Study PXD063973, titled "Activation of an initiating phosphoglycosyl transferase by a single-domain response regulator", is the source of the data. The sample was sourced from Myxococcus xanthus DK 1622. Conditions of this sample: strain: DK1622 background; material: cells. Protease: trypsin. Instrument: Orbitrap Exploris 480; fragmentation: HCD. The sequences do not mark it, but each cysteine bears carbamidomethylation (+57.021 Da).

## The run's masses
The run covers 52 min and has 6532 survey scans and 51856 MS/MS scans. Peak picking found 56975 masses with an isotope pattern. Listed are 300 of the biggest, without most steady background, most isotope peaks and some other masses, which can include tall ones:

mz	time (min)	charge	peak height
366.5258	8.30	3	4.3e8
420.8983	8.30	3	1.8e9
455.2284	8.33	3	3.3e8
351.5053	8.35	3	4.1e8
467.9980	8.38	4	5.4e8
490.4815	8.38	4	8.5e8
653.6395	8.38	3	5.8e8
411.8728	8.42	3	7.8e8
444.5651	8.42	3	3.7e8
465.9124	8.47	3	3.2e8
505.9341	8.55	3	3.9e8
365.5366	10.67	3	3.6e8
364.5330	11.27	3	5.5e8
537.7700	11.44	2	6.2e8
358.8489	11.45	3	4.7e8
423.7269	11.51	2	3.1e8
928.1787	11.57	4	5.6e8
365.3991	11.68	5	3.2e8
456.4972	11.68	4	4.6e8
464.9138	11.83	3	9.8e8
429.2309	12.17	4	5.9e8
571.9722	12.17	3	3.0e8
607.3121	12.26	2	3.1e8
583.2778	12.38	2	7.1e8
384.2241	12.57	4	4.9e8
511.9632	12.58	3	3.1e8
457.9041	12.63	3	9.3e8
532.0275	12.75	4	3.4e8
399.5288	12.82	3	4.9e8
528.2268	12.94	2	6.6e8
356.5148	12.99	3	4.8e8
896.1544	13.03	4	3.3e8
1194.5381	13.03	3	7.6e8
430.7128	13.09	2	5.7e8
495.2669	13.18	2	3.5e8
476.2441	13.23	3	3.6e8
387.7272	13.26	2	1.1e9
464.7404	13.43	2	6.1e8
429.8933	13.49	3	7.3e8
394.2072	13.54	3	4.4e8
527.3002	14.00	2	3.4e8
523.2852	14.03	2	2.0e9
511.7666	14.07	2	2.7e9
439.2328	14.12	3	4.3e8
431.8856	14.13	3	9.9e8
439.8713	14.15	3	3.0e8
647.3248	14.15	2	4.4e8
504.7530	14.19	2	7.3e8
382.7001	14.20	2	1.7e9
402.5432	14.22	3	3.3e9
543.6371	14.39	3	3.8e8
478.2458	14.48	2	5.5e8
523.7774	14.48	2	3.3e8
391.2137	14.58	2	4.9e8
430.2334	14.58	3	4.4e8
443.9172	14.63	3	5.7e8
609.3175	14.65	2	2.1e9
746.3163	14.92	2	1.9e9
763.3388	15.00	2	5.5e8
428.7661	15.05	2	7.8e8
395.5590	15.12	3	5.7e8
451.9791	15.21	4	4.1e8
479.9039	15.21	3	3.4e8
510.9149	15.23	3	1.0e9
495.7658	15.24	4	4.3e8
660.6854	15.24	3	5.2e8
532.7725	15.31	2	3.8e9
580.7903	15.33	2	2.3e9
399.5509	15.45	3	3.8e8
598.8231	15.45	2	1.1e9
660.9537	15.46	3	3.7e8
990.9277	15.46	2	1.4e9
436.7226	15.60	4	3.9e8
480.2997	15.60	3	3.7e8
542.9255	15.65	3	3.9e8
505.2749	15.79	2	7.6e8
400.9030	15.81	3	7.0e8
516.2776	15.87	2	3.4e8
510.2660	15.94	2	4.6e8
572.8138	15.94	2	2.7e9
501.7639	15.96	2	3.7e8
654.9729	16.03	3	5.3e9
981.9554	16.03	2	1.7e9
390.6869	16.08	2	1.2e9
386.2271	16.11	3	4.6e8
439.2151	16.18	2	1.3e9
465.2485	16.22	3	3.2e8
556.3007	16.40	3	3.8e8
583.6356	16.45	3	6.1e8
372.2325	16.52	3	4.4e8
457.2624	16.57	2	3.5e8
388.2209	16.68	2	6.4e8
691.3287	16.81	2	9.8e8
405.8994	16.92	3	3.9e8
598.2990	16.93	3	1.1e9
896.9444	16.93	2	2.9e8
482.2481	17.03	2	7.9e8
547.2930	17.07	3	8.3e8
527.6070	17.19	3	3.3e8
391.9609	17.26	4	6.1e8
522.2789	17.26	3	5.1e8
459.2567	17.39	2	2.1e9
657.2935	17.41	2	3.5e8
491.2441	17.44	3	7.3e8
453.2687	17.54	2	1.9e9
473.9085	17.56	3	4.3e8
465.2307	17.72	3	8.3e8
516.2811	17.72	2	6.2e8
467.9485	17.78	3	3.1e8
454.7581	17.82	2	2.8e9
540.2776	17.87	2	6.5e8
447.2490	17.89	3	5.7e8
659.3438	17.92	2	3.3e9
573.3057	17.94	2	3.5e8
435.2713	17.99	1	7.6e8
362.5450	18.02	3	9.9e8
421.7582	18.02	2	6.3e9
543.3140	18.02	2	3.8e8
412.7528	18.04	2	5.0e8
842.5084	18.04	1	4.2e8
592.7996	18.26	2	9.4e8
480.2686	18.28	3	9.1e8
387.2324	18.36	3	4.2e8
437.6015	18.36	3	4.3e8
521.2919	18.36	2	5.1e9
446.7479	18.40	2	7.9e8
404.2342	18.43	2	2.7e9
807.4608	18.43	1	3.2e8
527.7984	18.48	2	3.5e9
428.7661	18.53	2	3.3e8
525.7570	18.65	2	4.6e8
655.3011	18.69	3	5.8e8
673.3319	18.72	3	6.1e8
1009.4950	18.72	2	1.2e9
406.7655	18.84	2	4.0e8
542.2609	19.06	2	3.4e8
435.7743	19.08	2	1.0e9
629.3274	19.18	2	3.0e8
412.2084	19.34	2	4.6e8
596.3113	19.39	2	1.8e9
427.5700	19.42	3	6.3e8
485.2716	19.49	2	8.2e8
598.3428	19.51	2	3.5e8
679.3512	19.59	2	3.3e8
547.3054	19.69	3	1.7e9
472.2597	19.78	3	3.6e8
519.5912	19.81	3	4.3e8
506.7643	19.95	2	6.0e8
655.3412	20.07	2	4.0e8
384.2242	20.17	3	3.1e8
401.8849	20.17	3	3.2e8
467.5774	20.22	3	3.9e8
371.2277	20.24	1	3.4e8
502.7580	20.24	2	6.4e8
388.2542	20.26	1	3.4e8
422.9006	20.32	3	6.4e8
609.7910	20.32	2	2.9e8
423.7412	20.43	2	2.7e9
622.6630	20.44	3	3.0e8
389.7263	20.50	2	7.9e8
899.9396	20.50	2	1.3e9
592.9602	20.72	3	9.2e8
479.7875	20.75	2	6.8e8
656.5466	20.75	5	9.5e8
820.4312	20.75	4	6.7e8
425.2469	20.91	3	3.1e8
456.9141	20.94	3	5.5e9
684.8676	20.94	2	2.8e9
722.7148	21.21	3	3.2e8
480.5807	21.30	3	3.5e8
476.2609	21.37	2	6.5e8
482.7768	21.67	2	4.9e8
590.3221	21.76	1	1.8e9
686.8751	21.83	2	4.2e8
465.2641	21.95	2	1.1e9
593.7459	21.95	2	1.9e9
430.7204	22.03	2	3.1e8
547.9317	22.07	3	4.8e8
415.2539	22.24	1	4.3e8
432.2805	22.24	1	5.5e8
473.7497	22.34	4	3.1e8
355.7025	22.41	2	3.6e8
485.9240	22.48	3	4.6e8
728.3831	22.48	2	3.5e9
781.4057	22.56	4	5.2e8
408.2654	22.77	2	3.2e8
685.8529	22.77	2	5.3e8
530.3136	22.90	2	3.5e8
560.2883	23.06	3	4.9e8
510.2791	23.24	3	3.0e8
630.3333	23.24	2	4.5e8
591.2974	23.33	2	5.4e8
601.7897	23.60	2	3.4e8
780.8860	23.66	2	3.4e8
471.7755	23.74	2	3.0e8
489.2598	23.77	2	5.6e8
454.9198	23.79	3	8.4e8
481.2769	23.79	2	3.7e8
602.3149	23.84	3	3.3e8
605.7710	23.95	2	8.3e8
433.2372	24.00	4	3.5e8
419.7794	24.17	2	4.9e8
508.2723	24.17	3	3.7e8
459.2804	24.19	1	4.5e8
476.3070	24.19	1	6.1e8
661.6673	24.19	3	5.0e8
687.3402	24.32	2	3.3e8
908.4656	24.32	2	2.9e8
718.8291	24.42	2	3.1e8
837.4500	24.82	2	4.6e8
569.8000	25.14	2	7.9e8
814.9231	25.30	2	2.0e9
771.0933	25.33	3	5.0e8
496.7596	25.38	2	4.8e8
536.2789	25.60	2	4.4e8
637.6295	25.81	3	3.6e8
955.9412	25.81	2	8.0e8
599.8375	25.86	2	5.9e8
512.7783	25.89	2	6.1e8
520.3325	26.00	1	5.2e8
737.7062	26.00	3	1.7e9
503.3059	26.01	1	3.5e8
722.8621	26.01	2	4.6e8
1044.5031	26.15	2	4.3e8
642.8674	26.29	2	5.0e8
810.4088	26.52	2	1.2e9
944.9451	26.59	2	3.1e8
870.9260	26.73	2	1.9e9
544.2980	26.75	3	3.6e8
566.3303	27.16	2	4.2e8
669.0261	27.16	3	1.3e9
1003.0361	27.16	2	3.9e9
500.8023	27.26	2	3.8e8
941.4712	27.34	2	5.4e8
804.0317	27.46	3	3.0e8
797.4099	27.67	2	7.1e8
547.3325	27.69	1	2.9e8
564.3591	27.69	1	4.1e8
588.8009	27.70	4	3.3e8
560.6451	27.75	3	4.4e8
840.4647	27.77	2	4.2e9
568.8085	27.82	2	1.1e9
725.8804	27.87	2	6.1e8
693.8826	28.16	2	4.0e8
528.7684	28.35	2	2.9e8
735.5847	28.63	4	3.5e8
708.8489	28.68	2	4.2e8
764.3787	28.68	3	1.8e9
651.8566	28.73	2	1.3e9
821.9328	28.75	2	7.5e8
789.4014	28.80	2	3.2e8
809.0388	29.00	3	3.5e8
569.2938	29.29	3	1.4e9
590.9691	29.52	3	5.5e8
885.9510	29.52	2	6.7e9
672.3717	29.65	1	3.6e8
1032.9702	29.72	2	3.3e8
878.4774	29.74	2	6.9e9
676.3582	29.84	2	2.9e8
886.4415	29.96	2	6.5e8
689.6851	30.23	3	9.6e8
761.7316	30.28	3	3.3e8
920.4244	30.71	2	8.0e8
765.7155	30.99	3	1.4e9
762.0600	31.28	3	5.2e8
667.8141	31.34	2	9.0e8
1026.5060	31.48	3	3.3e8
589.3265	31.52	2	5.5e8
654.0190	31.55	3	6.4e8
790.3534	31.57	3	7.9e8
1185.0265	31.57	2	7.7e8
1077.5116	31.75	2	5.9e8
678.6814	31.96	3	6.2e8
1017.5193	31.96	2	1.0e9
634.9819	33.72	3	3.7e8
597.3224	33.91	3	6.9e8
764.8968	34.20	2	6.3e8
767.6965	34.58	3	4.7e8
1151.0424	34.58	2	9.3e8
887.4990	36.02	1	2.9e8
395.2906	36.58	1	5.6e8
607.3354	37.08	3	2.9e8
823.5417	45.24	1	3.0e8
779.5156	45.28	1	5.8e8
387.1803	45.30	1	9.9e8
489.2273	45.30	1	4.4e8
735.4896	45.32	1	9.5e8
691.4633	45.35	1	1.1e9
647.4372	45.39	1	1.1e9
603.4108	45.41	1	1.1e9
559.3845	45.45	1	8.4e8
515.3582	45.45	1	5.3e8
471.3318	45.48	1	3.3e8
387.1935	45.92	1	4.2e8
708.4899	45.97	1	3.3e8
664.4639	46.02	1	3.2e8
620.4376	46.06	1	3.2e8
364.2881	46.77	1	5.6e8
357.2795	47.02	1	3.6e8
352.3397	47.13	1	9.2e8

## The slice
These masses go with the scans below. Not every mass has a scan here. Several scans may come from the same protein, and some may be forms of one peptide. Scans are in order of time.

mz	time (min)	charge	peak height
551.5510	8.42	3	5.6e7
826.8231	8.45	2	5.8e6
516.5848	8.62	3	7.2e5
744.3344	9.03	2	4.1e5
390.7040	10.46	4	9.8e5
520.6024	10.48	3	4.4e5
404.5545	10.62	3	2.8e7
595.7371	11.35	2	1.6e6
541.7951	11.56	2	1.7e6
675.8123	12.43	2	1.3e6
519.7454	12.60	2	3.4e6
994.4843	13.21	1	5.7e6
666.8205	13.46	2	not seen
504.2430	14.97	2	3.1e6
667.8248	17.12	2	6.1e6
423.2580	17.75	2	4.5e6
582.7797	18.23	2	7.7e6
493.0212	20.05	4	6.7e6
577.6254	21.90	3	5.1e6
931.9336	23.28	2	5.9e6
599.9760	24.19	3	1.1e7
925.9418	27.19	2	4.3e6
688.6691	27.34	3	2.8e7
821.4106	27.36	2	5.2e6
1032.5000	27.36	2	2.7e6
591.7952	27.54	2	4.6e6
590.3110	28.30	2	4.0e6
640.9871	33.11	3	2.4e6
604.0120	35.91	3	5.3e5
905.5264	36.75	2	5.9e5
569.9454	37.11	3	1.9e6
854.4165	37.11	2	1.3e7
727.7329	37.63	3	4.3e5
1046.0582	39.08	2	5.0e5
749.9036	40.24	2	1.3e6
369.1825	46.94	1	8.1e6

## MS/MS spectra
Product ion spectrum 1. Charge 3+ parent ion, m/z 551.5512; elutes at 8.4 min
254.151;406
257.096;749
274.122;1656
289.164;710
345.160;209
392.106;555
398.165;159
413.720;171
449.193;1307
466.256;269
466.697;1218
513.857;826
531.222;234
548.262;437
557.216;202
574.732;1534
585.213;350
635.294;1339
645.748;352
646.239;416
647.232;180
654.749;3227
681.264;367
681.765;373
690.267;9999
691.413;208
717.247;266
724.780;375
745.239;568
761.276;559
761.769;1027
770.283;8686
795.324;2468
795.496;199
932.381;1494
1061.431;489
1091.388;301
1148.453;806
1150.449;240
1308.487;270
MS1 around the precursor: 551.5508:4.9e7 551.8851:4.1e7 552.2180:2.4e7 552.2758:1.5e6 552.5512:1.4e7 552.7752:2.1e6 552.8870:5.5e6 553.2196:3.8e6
Fragment ions:
- 274.122: b2
- 289.164: y3
- 345.160: b3
- 392.106: internal CAC
- 398.165: y7++
- 449.193: y4
- 466.697: y8++
- 513.857: y13+++
- 531.222: y9++
- 548.262: y5
- 574.732: y10++
- 635.294: y6
- 645.748: y11-H2O++
- 646.239: y11-NH3++
- 654.749: y11++
- 681.264: y12-H2O++
- 681.765: y12-H2O++ M+1
- 690.267: y12++
- 761.276: y13-H2O++
- 761.769: y13-NH3++
- 770.283: y13++
- 795.324: y7
- 932.381: y8
- 1061.431: y9
- 1148.453: y10
- 1308.487: y11
ID: ICACSEHCSVCGGR
Match confidence: 0.99

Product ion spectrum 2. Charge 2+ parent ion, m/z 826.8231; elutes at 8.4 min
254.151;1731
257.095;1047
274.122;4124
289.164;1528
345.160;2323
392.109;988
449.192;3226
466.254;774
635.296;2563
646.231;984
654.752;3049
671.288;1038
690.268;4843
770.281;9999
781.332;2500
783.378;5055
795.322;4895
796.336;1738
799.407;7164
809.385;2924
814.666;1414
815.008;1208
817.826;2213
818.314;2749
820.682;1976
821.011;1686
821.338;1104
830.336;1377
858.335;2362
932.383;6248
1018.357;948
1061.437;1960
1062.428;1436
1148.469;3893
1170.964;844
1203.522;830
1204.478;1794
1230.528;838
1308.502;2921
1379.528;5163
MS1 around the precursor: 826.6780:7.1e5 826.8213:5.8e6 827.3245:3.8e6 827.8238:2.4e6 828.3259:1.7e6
The same neutral mass as scan 1, in a different charge state and at about the same time. The peaks in common include that scan's y7, y8, y9, y10, y11, y11++, y12++ and y13++.
Fragment ions:
- 274.122: b2
- 289.164: y3
- 345.160: b3
- 392.109: internal CAC
- 449.192: y4
- 635.296: y6
- 646.231: y11-NH3++
- 654.752: y11++
- 690.268: y12++
- 770.281: y13++
- 795.322: y7
- 817.826: precursor-H2O++
- 818.314: precursor-NH3++
- 830.336: a7
- 858.335: b7
- 932.383: y8
- 1018.357: b8
- 1061.437: y9
- 1148.469: y10
- 1204.478: b10
- 1308.502: y11
- 1379.528: y12
ID: ICACSEHCSVCGGR
Match confidence: 0.99

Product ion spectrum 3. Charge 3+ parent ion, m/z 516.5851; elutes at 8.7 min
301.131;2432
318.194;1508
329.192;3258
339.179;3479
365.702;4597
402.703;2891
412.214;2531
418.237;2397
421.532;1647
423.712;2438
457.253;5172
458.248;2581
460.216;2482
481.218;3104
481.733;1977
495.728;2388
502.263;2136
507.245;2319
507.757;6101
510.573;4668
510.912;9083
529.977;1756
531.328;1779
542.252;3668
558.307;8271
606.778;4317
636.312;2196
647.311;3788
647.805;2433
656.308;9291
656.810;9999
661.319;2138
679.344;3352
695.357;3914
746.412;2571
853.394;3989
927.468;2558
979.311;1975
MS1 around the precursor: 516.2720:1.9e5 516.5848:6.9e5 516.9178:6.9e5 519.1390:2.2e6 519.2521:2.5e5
Fragment ions:
- 318.194: b3-H2O
- 329.192: y3
- 339.179: y7-H2O++
- 412.214: y9++
- 457.253: y5
- 495.728: b9++
- 510.573: precursor-H2O+++
- 510.912: precursor-NH3+++
- 542.252: y11++
- 558.307: y6
- 606.778: y12++
- 647.311: y13-H2O++
- 647.805: y13-NH3++
- 656.308: y13++
- 656.810: y13++ M+1
- 695.357: y7
- 853.394: b8
ID: HVVEMEGAHTGAPGR
Match confidence: 0.99

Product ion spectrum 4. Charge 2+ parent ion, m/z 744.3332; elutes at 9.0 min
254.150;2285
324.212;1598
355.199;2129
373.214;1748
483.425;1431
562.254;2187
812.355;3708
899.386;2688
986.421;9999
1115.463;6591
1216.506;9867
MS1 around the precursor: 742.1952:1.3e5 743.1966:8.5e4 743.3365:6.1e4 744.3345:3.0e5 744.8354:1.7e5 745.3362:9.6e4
Fragment ions:
- 254.150: b3-H2O
- 355.199: b4-H2O
- 373.214: b4
- 562.254: y5
- 812.355: y7
- 899.386: y8
- 986.421: y9
- 1115.463: y10
- 1216.506: y11
ID: ATVTESSSYSQGDR
Match confidence: 0.90

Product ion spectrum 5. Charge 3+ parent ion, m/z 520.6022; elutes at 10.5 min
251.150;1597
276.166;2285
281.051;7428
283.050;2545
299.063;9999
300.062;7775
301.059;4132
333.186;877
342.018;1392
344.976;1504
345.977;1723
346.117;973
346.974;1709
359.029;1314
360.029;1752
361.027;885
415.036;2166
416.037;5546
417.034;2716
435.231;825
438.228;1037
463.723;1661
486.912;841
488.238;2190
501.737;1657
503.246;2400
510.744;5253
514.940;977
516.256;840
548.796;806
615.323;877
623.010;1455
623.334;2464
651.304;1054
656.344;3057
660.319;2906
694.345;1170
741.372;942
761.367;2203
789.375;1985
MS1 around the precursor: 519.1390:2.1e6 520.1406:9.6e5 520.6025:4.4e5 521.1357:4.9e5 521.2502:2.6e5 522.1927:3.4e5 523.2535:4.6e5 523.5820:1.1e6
Fragment ions:
- 333.186: y3
- 435.231: y8++
- 548.796: y10++
- 656.344: y12++
- 741.372: y7
ID: TFSQINKGDHVTGR
Match confidence: 0.90

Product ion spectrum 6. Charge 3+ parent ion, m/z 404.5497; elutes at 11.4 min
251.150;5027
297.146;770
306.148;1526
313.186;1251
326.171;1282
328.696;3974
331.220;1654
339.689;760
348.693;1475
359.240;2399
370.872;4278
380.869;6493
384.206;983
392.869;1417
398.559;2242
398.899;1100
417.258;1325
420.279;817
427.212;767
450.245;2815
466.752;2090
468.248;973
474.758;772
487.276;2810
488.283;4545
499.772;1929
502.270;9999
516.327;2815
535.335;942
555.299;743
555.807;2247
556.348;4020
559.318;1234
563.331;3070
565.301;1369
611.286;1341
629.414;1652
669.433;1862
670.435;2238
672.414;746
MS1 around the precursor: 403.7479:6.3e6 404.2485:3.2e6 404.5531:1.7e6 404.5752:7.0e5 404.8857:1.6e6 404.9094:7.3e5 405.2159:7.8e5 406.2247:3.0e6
Fragment ions:
- 326.171: internal PID
- 328.696: y5++
- 331.220: y2
- 380.869: y9+++
- 427.212: b4
- 466.752: y7++
- 502.270: y8++
ID: AHAFEPIDRR
Match confidence: 0.55
Likely co-fragmented peptide: HIAQLPK, charge 2, m/z 403.75; its peaks: b2 251.150, b4 450.245, y5 556.348, b5 563.331, y6 669.433

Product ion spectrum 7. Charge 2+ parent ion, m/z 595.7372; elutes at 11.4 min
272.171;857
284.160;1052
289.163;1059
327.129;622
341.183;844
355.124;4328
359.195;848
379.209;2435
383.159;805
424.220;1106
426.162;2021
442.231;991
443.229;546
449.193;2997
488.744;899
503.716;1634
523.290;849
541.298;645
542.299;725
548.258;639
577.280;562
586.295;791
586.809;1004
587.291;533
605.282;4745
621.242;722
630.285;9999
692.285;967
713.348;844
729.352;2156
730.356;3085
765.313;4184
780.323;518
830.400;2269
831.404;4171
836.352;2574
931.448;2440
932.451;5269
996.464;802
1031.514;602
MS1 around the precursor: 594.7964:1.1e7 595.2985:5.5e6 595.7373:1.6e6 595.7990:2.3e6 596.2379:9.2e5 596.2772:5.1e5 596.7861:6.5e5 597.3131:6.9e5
Fragment ions:
- 289.163: y3
- 327.129: a4
- 355.124: b4
- 383.159: y7++
- 426.162: b5
- 449.193: y4
- 548.258: y5
- 605.282: y6
- 765.313: y7
- 836.352: y8
ID: AN(-17.03)GEACGVCGGR
Match confidence: 0.70

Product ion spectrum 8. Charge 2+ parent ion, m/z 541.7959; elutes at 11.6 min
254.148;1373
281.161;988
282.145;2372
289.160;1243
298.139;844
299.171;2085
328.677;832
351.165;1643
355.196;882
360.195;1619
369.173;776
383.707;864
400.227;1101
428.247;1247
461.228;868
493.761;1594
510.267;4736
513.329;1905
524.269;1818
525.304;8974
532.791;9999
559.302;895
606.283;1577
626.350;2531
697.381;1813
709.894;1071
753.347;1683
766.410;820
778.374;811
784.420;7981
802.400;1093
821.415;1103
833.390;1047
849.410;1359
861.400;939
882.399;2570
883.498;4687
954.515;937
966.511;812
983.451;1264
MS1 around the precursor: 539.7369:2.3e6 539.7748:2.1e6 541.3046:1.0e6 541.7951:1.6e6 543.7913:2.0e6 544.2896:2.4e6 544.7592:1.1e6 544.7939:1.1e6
Fragment ions:
- 254.148: y5-H2O++
- 281.161: b3-H2O
- 282.145: b3-NH3
- 299.171: b3
- 369.173: b4-NH3
- 383.707: y8-H2O++
- 428.247: y4
- 525.304: y5
- 532.791: precursor-H2O++
- 626.350: y6
- 697.381: y7
- 766.410: y8-H2O
- 784.420: y8
- 821.415: b9-H2O
- 883.498: y9
- 954.515: y10
ID: QAVSATPPSPK
Match confidence: 0.99

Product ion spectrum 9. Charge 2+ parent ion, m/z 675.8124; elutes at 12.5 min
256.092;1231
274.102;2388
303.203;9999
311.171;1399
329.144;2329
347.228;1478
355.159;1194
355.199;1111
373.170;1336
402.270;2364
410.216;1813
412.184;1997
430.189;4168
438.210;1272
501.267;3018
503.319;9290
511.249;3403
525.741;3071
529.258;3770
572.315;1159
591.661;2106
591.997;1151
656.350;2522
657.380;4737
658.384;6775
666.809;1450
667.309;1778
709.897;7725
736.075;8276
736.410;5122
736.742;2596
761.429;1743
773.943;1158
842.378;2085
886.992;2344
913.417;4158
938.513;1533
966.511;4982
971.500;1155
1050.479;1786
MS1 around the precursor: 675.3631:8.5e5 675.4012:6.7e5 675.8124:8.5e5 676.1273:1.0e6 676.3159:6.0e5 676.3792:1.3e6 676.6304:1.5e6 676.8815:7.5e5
Fragment ions:
- 410.216: a5
- 438.210: b5
- 525.741: y8++
- 666.809: precursor-H2O++
- 667.309: precursor-H2O++ M+1
- 842.378: y6
- 913.417: y7
- 1050.479: y8
ID: ASAAHANFENYR
Match confidence: 0.75

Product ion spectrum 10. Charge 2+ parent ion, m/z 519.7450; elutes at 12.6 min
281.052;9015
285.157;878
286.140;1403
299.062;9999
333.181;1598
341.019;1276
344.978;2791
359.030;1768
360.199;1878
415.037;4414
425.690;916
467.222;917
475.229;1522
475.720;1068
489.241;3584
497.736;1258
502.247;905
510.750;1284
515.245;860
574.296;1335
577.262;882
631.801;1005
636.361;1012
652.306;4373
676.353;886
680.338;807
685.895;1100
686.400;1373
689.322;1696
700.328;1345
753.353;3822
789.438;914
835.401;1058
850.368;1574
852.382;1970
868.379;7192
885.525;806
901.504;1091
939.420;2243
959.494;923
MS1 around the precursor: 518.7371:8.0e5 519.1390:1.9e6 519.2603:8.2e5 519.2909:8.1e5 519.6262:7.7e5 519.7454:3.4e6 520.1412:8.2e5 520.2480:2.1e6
Fragment ions:
- 286.140: b3
- 360.199: y3
- 425.690: y7-H2O++
- 489.241: y4
- 652.306: y5
- 753.353: y6
- 850.368: y7-H2O
- 868.379: y7
ID: GLDTYEANR
Match confidence: 0.99

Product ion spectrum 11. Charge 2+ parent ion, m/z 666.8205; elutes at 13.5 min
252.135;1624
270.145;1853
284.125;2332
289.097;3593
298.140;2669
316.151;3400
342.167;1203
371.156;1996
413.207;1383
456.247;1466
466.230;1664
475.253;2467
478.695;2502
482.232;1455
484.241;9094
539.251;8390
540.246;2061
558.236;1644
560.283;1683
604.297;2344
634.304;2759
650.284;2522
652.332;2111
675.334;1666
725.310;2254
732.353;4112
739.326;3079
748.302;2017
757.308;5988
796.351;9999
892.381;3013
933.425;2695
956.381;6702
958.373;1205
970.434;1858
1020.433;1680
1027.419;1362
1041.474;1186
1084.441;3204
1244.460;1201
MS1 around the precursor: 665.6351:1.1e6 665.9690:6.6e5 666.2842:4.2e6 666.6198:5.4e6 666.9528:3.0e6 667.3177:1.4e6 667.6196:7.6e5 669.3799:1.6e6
Fragment ions:
- 757.308: b8-NH3
- 933.425: y10
ID: SLAQGADMAGQGAR
Match confidence: 0.60
Likely co-fragmented peptide: ISDPAPATCGACGAEGSM(+15.99)TK, charge 3, m/z 666.28; its peaks: b3 316.151, y4 482.232, b5 484.241, y5 539.251, b7 652.332, y7 739.326, y8 796.351, y9 956.381, b10 970.434, y10 1027.419, b11 1041.474, y11 1084.441

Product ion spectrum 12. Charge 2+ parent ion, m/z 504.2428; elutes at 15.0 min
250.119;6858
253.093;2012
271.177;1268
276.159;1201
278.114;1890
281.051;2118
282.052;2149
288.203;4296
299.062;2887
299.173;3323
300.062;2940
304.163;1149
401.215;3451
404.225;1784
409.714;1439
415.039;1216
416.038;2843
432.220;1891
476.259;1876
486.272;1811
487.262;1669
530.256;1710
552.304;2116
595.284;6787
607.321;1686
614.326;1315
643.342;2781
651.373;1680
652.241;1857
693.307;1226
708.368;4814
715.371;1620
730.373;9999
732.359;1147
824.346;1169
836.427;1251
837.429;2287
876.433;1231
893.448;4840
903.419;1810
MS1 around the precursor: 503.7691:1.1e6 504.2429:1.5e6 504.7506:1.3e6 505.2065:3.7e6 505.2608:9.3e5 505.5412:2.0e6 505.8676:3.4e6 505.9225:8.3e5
Fragment ions:
- 250.119: a2
- 278.114: b2
- 304.163: y2
- 401.215: y3
- 530.256: y4
- 643.342: y5
- 730.373: y6
ID: NYSLEPER
Match confidence: 0.99

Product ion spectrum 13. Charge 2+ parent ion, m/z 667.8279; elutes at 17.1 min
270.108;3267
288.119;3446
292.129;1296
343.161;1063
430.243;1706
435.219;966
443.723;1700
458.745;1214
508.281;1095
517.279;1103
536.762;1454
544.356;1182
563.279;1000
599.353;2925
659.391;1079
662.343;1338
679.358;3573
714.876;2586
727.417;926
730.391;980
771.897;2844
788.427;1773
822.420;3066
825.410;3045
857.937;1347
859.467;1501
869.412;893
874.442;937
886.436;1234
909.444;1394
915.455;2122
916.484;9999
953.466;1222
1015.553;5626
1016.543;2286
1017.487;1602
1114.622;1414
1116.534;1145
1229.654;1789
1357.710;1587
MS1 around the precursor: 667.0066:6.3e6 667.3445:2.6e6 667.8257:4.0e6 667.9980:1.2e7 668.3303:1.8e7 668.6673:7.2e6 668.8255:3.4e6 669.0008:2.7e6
Fragment ions:
- 435.219: y5
- 563.279: y6
- 662.343: y7
- 825.410: y8
- 953.466: y9
- 1116.534: y10
ID: FAYQYVQGGSSK
Match confidence: 0.90

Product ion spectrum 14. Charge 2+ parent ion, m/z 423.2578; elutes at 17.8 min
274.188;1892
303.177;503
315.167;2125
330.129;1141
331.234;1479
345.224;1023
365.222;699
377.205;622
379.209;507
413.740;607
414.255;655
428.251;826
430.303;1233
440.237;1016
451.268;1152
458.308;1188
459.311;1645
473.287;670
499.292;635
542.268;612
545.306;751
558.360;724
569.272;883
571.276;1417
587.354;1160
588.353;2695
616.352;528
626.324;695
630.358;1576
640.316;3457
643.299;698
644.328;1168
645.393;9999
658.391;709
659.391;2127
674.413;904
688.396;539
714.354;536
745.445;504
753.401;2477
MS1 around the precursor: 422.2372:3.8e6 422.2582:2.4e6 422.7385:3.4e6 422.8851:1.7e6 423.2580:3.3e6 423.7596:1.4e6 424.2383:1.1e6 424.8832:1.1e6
Fragment ions:
- 315.167: internal SQV
- 331.234: y3
- 414.255: precursor-H2O++
- 428.251: internal LSQV
- 430.303: y4
- 558.360: y5
- 645.393: y6
ID: SLSQVLAK
Match confidence: 0.99

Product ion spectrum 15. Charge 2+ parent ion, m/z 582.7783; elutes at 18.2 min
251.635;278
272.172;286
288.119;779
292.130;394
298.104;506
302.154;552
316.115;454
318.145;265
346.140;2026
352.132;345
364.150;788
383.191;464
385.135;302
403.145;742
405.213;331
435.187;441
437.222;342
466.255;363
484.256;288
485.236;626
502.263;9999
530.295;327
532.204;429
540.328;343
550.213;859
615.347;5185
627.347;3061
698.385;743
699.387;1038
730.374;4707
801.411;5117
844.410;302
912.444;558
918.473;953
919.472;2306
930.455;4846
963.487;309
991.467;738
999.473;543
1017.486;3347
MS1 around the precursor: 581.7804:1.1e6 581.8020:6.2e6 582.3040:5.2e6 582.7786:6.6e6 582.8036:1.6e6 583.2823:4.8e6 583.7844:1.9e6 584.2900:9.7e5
Fragment ions:
- 288.119: internal SEA
- 298.104: internal EAD-H2O
- 316.115: internal EAD
- 346.140: b3-H2O
- 364.150: b3
- 403.145: internal SEAD
- 405.213: y3
- 435.187: b4
- 484.256: y4-H2O
- 485.236: y4-NH3
- 502.263: y4
- 532.204: b5-H2O
- 550.213: b5
- 615.347: y5
- 730.374: y6
- 801.411: y7
- 912.444: y8-H2O
- 930.455: y8
- 999.473: y9-H2O
- 1017.486: y9
ID: FSEADIPTER
Match confidence: 0.99
Likely co-fragmented peptide: LMGYAPPSAAGK, charge 2, m/z 581.80; its peaks: b3 302.154, y6 530.295, y7 627.347, y8 698.385, y10 918.473

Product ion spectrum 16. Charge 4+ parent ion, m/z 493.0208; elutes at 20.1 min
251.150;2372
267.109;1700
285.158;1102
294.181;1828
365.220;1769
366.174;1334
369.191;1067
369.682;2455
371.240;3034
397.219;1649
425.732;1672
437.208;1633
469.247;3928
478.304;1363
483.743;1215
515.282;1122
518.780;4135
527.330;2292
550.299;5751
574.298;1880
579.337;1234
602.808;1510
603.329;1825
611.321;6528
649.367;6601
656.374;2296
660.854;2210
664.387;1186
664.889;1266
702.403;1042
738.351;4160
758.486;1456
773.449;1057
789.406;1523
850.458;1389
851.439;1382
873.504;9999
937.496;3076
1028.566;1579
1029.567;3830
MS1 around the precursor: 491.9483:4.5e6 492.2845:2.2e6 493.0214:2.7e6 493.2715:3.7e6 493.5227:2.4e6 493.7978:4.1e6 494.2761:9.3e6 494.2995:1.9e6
Fragment ions:
- 267.109: b2
- 285.158: internal VGQ
- 366.174: b3
- 371.240: y3
- 397.219: y7++
- 425.732: y8++
- 469.247: y9++
- 518.780: y10++
- 527.330: y5
- 550.299: b5
- 574.298: y11-NH3++
- 602.808: y12-NH3++
- 611.321: y12++
- 649.367: b6
- 656.374: y6
- 660.854: y13++
- 850.458: y8
ID: EHVALVVGQVSGHEGVPVR
Match confidence: 0.99

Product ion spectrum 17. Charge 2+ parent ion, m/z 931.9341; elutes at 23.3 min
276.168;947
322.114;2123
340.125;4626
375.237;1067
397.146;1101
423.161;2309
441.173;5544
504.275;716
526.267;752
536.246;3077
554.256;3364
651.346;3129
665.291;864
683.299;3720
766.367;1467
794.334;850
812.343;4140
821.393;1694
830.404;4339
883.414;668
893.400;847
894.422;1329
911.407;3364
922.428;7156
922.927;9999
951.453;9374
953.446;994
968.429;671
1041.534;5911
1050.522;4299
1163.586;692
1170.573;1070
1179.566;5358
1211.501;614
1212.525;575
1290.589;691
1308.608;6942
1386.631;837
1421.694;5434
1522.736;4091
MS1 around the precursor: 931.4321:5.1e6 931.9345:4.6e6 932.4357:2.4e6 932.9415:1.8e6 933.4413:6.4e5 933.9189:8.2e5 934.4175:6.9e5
Fragment ions:
- 276.168: y2
- 322.114: b3-H2O
- 340.125: b3
- 375.237: y3
- 423.161: b4-H2O
- 441.173: b4
- 504.275: y4
- 536.246: b5-H2O
- 554.256: b5
- 651.346: y5
- 665.291: b6-H2O
- 683.299: b6
- 766.367: y6
- 794.334: b7-H2O
- 812.343: b7
- 821.393: y14-H2O++
- 830.404: y14++
- 883.414: a8
- 893.400: b8-H2O
- 894.422: y7
- 911.407: b8
- 922.428: precursor-H2O++
- 922.927: precursor-NH3++
- 951.453: y8
- 968.429: b9
- 1050.522: y9
- 1179.566: y10
- 1290.589: y11-H2O
- 1308.608: y11
- 1421.694: y12
- 1522.736: y13
ID: SDHTLEEVGQDFEVTR with an M+1 precursor
Match confidence: 0.90

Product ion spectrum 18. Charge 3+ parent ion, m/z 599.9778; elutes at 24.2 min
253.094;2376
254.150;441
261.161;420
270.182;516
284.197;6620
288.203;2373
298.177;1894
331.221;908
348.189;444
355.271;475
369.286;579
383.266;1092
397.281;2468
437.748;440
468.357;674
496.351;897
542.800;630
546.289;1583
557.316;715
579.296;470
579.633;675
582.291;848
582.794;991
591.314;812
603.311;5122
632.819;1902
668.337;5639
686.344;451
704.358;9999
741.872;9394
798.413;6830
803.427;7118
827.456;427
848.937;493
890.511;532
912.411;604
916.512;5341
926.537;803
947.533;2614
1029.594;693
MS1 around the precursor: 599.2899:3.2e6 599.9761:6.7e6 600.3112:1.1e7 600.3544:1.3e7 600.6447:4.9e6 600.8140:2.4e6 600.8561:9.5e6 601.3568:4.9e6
Fragment ions:
- 298.177: b3-H2O
- 331.221: y2
- 557.316: y4
- 582.291: y9++
- 582.794: y9++ M+1
- 632.819: y10++
- 668.337: y11++
- 741.872: y12++
- 798.413: y13++
- 848.937: y14++
ID: TTLFATNYSLEPERR
Match confidence: 0.99

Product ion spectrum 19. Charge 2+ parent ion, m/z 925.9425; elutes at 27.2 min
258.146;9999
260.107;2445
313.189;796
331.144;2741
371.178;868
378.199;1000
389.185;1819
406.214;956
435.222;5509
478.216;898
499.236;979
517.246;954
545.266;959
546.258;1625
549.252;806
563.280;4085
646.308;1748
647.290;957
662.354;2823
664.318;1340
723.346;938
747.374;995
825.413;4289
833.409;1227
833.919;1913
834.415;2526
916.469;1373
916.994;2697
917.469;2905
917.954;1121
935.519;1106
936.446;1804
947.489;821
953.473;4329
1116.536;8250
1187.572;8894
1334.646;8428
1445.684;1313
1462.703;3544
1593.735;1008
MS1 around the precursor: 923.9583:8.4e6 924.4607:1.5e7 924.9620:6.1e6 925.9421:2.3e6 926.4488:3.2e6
Against scan 13, this peptide measures about 516.23 Da heavier. Recurring here: scan 13's y5, y6, y7, y8, y9 and y10.
Fragment ions:
- 258.146: b3
- 260.107: internal MQ
- 331.144: internal AMQ
- 371.178: b4-H2O
- 378.199: y4
- 389.185: b4
- 435.222: y5
- 478.216: internal AMQF
- 499.236: b5-H2O
- 517.246: b5
- 545.266: y6-H2O
- 546.258: y6-NH3
- 563.280: y6
- 646.308: b6-H2O
- 647.290: b6-NH3
- 662.354: y7
- 664.318: b6
- 723.346: y13-NH3++
- 825.413: y8
- 936.446: y9-NH3
- 953.473: y9
- 1116.536: y10
- 1187.572: y11
- 1334.646: y12
- 1445.684: y13-NH3
- 1462.703: y13
- 1593.735: y14
ID: SVAMQFAYQYVQGGSSK
Match confidence: 0.99

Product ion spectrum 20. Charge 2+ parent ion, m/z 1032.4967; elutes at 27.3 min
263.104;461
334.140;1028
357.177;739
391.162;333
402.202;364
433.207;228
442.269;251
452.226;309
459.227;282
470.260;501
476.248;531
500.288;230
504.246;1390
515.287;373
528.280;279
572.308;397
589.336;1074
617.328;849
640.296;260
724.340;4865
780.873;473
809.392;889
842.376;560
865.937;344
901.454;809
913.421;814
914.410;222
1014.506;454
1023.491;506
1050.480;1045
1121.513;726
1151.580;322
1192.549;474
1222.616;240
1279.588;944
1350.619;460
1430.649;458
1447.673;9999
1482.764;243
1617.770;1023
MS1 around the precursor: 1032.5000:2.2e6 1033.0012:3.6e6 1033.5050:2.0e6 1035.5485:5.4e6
Fragment ions:
- 263.104: b2
- 334.140: b3
- 357.177: internal DALG
- 391.162: internal NFE
- 452.226: y3
- 476.248: a5
- 504.246: b5
- 589.336: a6
- 617.328: b6
- 640.296: y11++
- 724.340: y13++
- 780.873: y14++
- 809.392: y15++
- 842.376: y6
- 865.937: y16++
- 901.454: y17++
- 913.421: y7
- 1023.491: precursor-H2O++
- 1050.480: y8
- 1121.513: y9
- 1151.580: b12
- 1192.549: y10
- 1222.616: b13
- 1279.588: y11
- 1350.619: y12
- 1430.649: y13-NH3
- 1447.673: y13
- 1617.770: y15
ID: FDALGLPASAAHANFENYR
Match confidence: 0.99

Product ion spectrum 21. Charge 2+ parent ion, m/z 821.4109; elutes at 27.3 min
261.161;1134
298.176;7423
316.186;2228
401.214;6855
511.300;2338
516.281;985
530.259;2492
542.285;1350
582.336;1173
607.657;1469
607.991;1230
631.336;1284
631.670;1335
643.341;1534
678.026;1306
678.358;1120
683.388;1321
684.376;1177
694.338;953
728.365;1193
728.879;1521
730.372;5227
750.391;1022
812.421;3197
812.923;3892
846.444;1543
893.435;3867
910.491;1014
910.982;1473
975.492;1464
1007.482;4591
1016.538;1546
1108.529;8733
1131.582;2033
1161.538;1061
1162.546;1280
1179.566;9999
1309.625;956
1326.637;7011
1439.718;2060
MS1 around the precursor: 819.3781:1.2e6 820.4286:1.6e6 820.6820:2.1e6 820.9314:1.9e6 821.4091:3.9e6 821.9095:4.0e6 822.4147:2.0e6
Compared with scan 12, this peptide measures about 634.34 Da heavier. Recurring here: that scan's y3, y4, y5 and y6.
Fragment ions:
- 261.161: internal LF
- 298.176: b3-H2O
- 316.186: b3
- 401.214: y3
- 516.281: b5-H2O
- 530.259: y4
- 643.341: y5
- 730.372: y6
- 893.435: y7
- 1007.482: y8
- 1108.529: y9
- 1162.546: y10-NH3
- 1179.566: y10
- 1326.637: y11
- 1439.718: y12
ID: TTLFATNYSLEPER
Match confidence: 0.99
Likely co-fragmented peptide: RGQGPETTIVHHAAPAPVAASVGVEYTAPAAPR, charge 4, m/z 820.43; its peaks: y5 511.300, y6 582.336, y7 683.388, y8 846.444, y9 975.492, y11 1131.582

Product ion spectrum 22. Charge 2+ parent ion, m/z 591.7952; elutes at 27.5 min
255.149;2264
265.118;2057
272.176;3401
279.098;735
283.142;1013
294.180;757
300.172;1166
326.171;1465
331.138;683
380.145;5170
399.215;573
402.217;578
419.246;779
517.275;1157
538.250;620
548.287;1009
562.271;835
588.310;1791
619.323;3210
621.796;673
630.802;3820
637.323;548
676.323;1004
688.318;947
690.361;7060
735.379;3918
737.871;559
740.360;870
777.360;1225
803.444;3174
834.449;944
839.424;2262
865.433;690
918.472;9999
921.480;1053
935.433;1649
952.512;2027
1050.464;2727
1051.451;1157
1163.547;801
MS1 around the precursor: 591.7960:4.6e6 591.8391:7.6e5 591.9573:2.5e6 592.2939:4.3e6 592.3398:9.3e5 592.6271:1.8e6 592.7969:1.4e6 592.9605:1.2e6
Fragment ions:
- 265.118: b2
- 279.098: internal YD
- 380.145: b3
- 402.217: y3-NH3
- 419.246: y3
- 548.287: y4
- 619.323: y5
- 690.361: y6
- 803.444: y7
- 918.472: y8
ID: TYDIAAEMLR
Match confidence: 0.99
Likely co-fragmented peptide: WLVDPLDGTTNYSHR, charge 3, m/z 591.96; its peaks: b2 300.172, y4 562.271, y6 777.360, b7 839.424, y8 935.433, y9 1050.464, y10 1163.547

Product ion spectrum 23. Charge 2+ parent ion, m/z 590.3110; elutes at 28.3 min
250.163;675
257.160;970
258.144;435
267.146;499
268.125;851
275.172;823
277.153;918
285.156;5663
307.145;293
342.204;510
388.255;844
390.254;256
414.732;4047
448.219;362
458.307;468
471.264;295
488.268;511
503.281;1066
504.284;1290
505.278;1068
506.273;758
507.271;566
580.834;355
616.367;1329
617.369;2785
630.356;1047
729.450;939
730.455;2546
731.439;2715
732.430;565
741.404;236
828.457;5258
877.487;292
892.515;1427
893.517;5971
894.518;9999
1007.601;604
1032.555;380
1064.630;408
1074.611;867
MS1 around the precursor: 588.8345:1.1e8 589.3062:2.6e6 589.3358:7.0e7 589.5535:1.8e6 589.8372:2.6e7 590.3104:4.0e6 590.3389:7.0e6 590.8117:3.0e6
Fragment ions:
- 414.732: y8++
- 458.307: y4
- 488.268: y9++
- 630.356: y6
- 828.457: y8
- 1032.555: y10
ID: FGFPTGDAVLR
Match confidence: 0.99
Likely co-fragmented peptide: NGIYIIDLQK, charge 2, m/z 588.83; its peaks: y2 275.172, b3 285.156, y3 388.255, b4 448.219, y4 503.281, y5 616.367, y6 729.450, y7 892.515

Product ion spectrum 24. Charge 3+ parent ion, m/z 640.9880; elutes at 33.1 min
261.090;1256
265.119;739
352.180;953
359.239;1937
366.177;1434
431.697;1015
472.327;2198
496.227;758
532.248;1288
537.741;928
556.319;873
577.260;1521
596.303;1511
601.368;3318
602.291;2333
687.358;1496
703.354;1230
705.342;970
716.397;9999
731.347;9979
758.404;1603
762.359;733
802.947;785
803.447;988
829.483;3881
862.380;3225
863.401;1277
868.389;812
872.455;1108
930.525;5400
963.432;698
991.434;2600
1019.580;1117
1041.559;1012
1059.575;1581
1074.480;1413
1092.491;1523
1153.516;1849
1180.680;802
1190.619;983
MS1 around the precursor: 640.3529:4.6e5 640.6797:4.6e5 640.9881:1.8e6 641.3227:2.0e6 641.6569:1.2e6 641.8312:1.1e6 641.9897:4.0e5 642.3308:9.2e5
Fragment ions:
- 261.090: internal EM
- 359.239: y3
- 366.177: b7++
- 431.697: b8++
- 472.327: y4
- 496.227: b9++
- 537.741: b10-H2O++
- 601.368: y5
- 703.354: a7
- 716.397: y6
- 731.347: b7
- 829.483: y7
- 862.380: b8
- 930.525: y8
- 991.434: b9
- 1041.559: y9-H2O
- 1059.575: y9
- 1074.480: b10-H2O
- 1092.491: b10
- 1190.619: y10
ID: GRGSPFEMETLDELIAR
Match confidence: 0.99

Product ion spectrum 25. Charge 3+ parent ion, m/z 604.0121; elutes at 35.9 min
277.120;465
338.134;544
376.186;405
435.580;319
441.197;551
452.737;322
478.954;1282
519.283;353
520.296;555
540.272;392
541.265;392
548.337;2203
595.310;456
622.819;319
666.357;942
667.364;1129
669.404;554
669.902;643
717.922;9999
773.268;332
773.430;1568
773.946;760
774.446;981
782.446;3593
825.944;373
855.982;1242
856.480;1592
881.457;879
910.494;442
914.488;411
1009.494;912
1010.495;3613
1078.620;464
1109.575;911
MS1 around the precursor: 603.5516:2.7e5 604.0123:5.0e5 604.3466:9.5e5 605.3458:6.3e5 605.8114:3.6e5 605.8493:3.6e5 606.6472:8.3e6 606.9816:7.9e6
Fragment ions: none made
ID: unidentified

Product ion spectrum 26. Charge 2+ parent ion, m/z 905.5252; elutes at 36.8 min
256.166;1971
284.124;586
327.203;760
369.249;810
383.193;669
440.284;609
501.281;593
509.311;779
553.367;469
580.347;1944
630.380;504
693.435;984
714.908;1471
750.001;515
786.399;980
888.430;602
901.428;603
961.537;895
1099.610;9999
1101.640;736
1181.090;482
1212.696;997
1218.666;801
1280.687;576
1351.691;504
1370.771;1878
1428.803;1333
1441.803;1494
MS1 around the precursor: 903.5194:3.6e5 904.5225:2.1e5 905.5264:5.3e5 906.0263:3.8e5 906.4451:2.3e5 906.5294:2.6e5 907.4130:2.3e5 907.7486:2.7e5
Fragment ions:
- 256.166: b3
- 369.249: b4
- 440.284: b5
- 580.347: b7-H2O
- 693.435: b8-H2O
- 1099.610: y11
- 1212.696: y12
- 1370.771: y14
- 1441.803: y15
ID: ALALAGTIPAAEALALTSR
Match confidence: 0.90

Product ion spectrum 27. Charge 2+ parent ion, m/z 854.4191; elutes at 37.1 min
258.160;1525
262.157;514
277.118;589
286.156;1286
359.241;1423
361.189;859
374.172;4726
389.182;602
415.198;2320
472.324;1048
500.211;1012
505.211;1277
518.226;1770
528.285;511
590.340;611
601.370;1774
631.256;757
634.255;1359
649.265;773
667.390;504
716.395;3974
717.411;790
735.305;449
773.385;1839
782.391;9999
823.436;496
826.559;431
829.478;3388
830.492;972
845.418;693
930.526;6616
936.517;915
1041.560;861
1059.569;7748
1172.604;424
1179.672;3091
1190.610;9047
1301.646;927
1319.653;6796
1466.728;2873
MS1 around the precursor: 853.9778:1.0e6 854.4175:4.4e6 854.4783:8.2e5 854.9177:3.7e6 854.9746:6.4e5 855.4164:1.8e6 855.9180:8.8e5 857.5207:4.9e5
Relative to scan 24, this peptide measures about 213.12 Da lighter. The peaks in common include that scan's y3, y4, y5, y6, y7, y8, y9 and y10. Shifted by that mass: scan 24's b7 to 518.226 (b5 here), b8 to 649.265 (b6 here).
Fragment ions:
- 277.118: internal FE
- 359.241: y3
- 361.189: a4
- 374.172: internal PFE
- 389.182: b4
- 472.324: y4
- 500.211: b5-H2O
- 505.211: internal PFEM
- 518.226: b5
- 601.370: y5
- 631.256: b6-H2O
- 634.255: internal PFEME
- 649.265: b6
- 716.395: y6
- 735.305: internal PFEMET
- 773.385: y13-H2O++
- 782.391: y13++
- 829.478: y7
- 845.418: precursor-H2O++
- 930.526: y8
- 1041.560: y9-H2O
- 1059.569: y9
- 1172.604: y10-H2O
- 1190.610: y10
- 1301.646: y11-H2O
- 1319.653: y11
- 1466.728: y12
ID: GSPFEMETLDELIAR
Match confidence: 0.99

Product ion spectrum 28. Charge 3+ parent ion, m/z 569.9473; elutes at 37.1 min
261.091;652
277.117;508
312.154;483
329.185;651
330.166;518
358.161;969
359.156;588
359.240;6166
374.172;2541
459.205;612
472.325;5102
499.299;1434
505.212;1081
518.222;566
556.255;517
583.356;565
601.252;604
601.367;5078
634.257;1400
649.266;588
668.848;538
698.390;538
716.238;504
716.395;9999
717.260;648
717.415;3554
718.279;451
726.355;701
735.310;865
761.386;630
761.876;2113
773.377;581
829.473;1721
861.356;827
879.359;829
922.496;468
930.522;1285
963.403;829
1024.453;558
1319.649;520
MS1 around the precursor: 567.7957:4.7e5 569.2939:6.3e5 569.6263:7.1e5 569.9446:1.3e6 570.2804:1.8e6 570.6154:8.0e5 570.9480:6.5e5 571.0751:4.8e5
Same neutral mass as scan 27, at another charge and at about the same time. Recurring here: scan 27's b6, y3, y4, y5, y6, y7, y8 and y11.
Fragment ions:
- 261.091: internal EM
- 277.117: internal FE
- 312.154: internal TLD-H2O
- 330.166: internal TLD
- 358.161: internal LDE
- 359.240: y3
- 374.172: internal PFE
- 459.205: internal ETLD
- 472.325: y4
- 505.212: internal PFEM
- 518.222: b5
- 583.356: y5-H2O
- 601.367: y5
- 634.257: internal PFEME
- 649.266: b6
- 698.390: y6-H2O
- 716.395: y6
- 773.377: y13-H2O++
- 829.473: y7
- 879.359: b8
- 930.522: y8
- 1319.649: y11
ID: GSPFEMETLDELIAR
Match confidence: 0.99

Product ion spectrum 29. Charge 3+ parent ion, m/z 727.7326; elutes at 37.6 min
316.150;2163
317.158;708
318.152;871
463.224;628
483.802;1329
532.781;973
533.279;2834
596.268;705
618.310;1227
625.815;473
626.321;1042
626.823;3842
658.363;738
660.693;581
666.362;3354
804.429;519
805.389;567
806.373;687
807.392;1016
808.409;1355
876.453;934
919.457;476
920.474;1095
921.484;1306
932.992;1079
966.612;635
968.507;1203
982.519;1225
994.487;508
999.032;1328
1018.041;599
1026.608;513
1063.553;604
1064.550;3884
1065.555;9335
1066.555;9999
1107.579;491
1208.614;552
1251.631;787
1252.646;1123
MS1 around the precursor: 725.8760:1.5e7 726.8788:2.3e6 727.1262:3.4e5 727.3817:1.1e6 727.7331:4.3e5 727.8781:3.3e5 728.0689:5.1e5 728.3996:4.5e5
Fragment ions: none made
ID: unknown

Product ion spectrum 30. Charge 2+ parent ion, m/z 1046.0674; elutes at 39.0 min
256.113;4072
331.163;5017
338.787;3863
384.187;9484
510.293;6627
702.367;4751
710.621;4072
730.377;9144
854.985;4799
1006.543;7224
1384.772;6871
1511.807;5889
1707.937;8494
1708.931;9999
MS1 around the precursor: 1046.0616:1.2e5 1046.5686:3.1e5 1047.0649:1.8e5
Fragment ions:
- 384.187: b4
- 702.367: y6
- 1511.807: y14
- 1707.937: y16
- 1708.931: y16 M+1
ID: SPQAPVQAAVEVLVQAEQAR
Match confidence: 0.60

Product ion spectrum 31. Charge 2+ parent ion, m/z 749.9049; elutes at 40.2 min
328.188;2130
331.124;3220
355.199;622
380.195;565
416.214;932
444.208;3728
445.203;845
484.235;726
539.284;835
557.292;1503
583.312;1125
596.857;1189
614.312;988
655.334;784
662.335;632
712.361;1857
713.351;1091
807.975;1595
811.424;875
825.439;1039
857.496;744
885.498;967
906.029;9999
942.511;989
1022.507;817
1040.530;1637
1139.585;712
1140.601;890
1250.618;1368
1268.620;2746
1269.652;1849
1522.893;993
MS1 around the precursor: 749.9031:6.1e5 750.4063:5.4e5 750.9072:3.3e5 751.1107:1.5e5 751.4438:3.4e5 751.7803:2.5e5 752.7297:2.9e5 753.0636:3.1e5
Fragment ions:
- 328.188: internal VEV
- 331.124: b4
- 355.199: internal GPLS
- 416.214: a5
- 444.208: b5
- 539.284: b6-H2O
- 557.292: b6
- 614.312: b7
- 885.498: y8
- 942.511: y9
- 1022.507: b11-H2O
- 1040.530: b11
- 1139.585: b12
- 1250.618: b13-H2O
ID: SGGEIIGPLSEVEVL
Match confidence: 0.99

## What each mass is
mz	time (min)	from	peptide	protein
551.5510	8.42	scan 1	ICACSEHCSVCGGR	AAA+ ATPase domain-containing protein (Q1D2U3)
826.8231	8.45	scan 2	ICACSEHCSVCGGR	AAA+ ATPase domain-containing protein (Q1D2U3)
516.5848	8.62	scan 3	HVVEMEGAHTGAPGR	DUF2071 domain-containing protein (Q1D932)
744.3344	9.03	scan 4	ATVTESSSYSQGDR	Uncharacterized protein (Q1DAI4)
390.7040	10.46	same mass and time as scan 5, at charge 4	TFSQINKGDHVTGR	Uncharacterized protein (Q1DAI4)
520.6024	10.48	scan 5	TFSQINKGDHVTGR	Uncharacterized protein (Q1DAI4)
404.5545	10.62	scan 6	AHAFEPIDRR (uncertain)	Recombination-associated protein RdgC (Q1D7N9), if the peptide is right
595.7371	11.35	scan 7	AN(-17.03)GEACGVCGGR (uncertain)	AAA+ ATPase domain-containing protein (Q1D2U3), if the peptide is right
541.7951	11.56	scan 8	QAVSATPPSPK	Aminopeptidase (Q1CWF2)
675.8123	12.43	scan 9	ASAAHANFENYR (uncertain)	AAA+ ATPase domain-containing protein (Q1D2U3), if the peptide is right
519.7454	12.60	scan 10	GLDTYEANR	ribA
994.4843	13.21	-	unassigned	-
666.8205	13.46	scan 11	SLAQGADMAGQGAR (uncertain)	Uncharacterized protein (Q1DAI4), if the peptide is right
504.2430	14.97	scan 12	NYSLEPER	AAA+ ATPase domain-containing protein (Q1D2U3)
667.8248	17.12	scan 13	FAYQYVQGGSSK	AAA+ ATPase domain-containing protein (Q1D2U3)
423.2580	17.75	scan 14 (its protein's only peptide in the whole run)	SLSQVLAK	Metallo-beta-lactamase family protein (Q1D9G4) (rests on one peptide)
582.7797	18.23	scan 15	FSEADIPTER	ribA
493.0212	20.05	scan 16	EHVALVVGQVSGHEGVPVR	ribA
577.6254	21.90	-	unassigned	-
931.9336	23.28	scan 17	SDHTLEEVGQDFEVTR with an M+1 precursor	rpoD
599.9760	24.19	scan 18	TTLFATNYSLEPERR	AAA+ ATPase domain-containing protein (Q1D2U3)
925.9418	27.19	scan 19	SVAMQFAYQYVQGGSSK	AAA+ ATPase domain-containing protein (Q1D2U3)
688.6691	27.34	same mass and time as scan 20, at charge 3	FDALGLPASAAHANFENYR	AAA+ ATPase domain-containing protein (Q1D2U3)
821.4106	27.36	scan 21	TTLFATNYSLEPER	AAA+ ATPase domain-containing protein (Q1D2U3)
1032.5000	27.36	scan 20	FDALGLPASAAHANFENYR	AAA+ ATPase domain-containing protein (Q1D2U3)
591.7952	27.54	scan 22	TYDIAAEMLR	ribA
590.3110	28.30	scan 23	FGFPTGDAVLR	Diguanylate cyclase (Q1D1H6)
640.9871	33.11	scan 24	GRGSPFEMETLDELIAR	AAA+ ATPase domain-containing protein (Q1D2U3)
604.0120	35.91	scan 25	unassigned	-
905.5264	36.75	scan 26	ALALAGTIPAAEALALTSR	Aminopeptidase (Q1CWF2)
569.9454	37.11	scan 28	GSPFEMETLDELIAR	AAA+ ATPase domain-containing protein (Q1D2U3)
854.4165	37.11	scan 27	GSPFEMETLDELIAR	AAA+ ATPase domain-containing protein (Q1D2U3)
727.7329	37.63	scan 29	unassigned	-
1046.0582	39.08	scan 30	SPQAPVQAAVEVLVQAEQAR (uncertain)	Diguanylate cyclase (Q1D1H6), if the peptide is right
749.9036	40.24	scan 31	SGGEIIGPLSEVEVL	AAA+ ATPase domain-containing protein (Q1D2U3)
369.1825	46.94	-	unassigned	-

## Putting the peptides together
- Scans 1, 2, 12, 13, 18, 19, 20, 21, 24, 27, 28 and 31: 10 peptides of AAA+ ATPase domain-containing protein (MXAN_4873, Q1D2U3). These scans cover residues 36-49, 87-105, 116-132, 184-198, 206-222 and 229-243 of its 320 residues. Scans 7 and 9 may belong here too.
- Scans 4 and 5: 2 peptides of Uncharacterized protein (MXAN_2112, Q1DAI4). These scans cover residues 552-565 and 600-613 of its 1124 residues. Scan 11 may belong here too.
- Scans 8 and 26: 2 peptides of Aminopeptidase (MXAN_7158, Q1CWF2). These scans cover residues 39-49 and 612-630 of its 917 residues.
- Scans 10, 15, 16 and 22: 4 peptides of GTP cyclohydrolase-2 (ribA, Q1D4N5). These scans cover residues 22-31, 47-65, 127-135 and 145-154 of its 224 residues.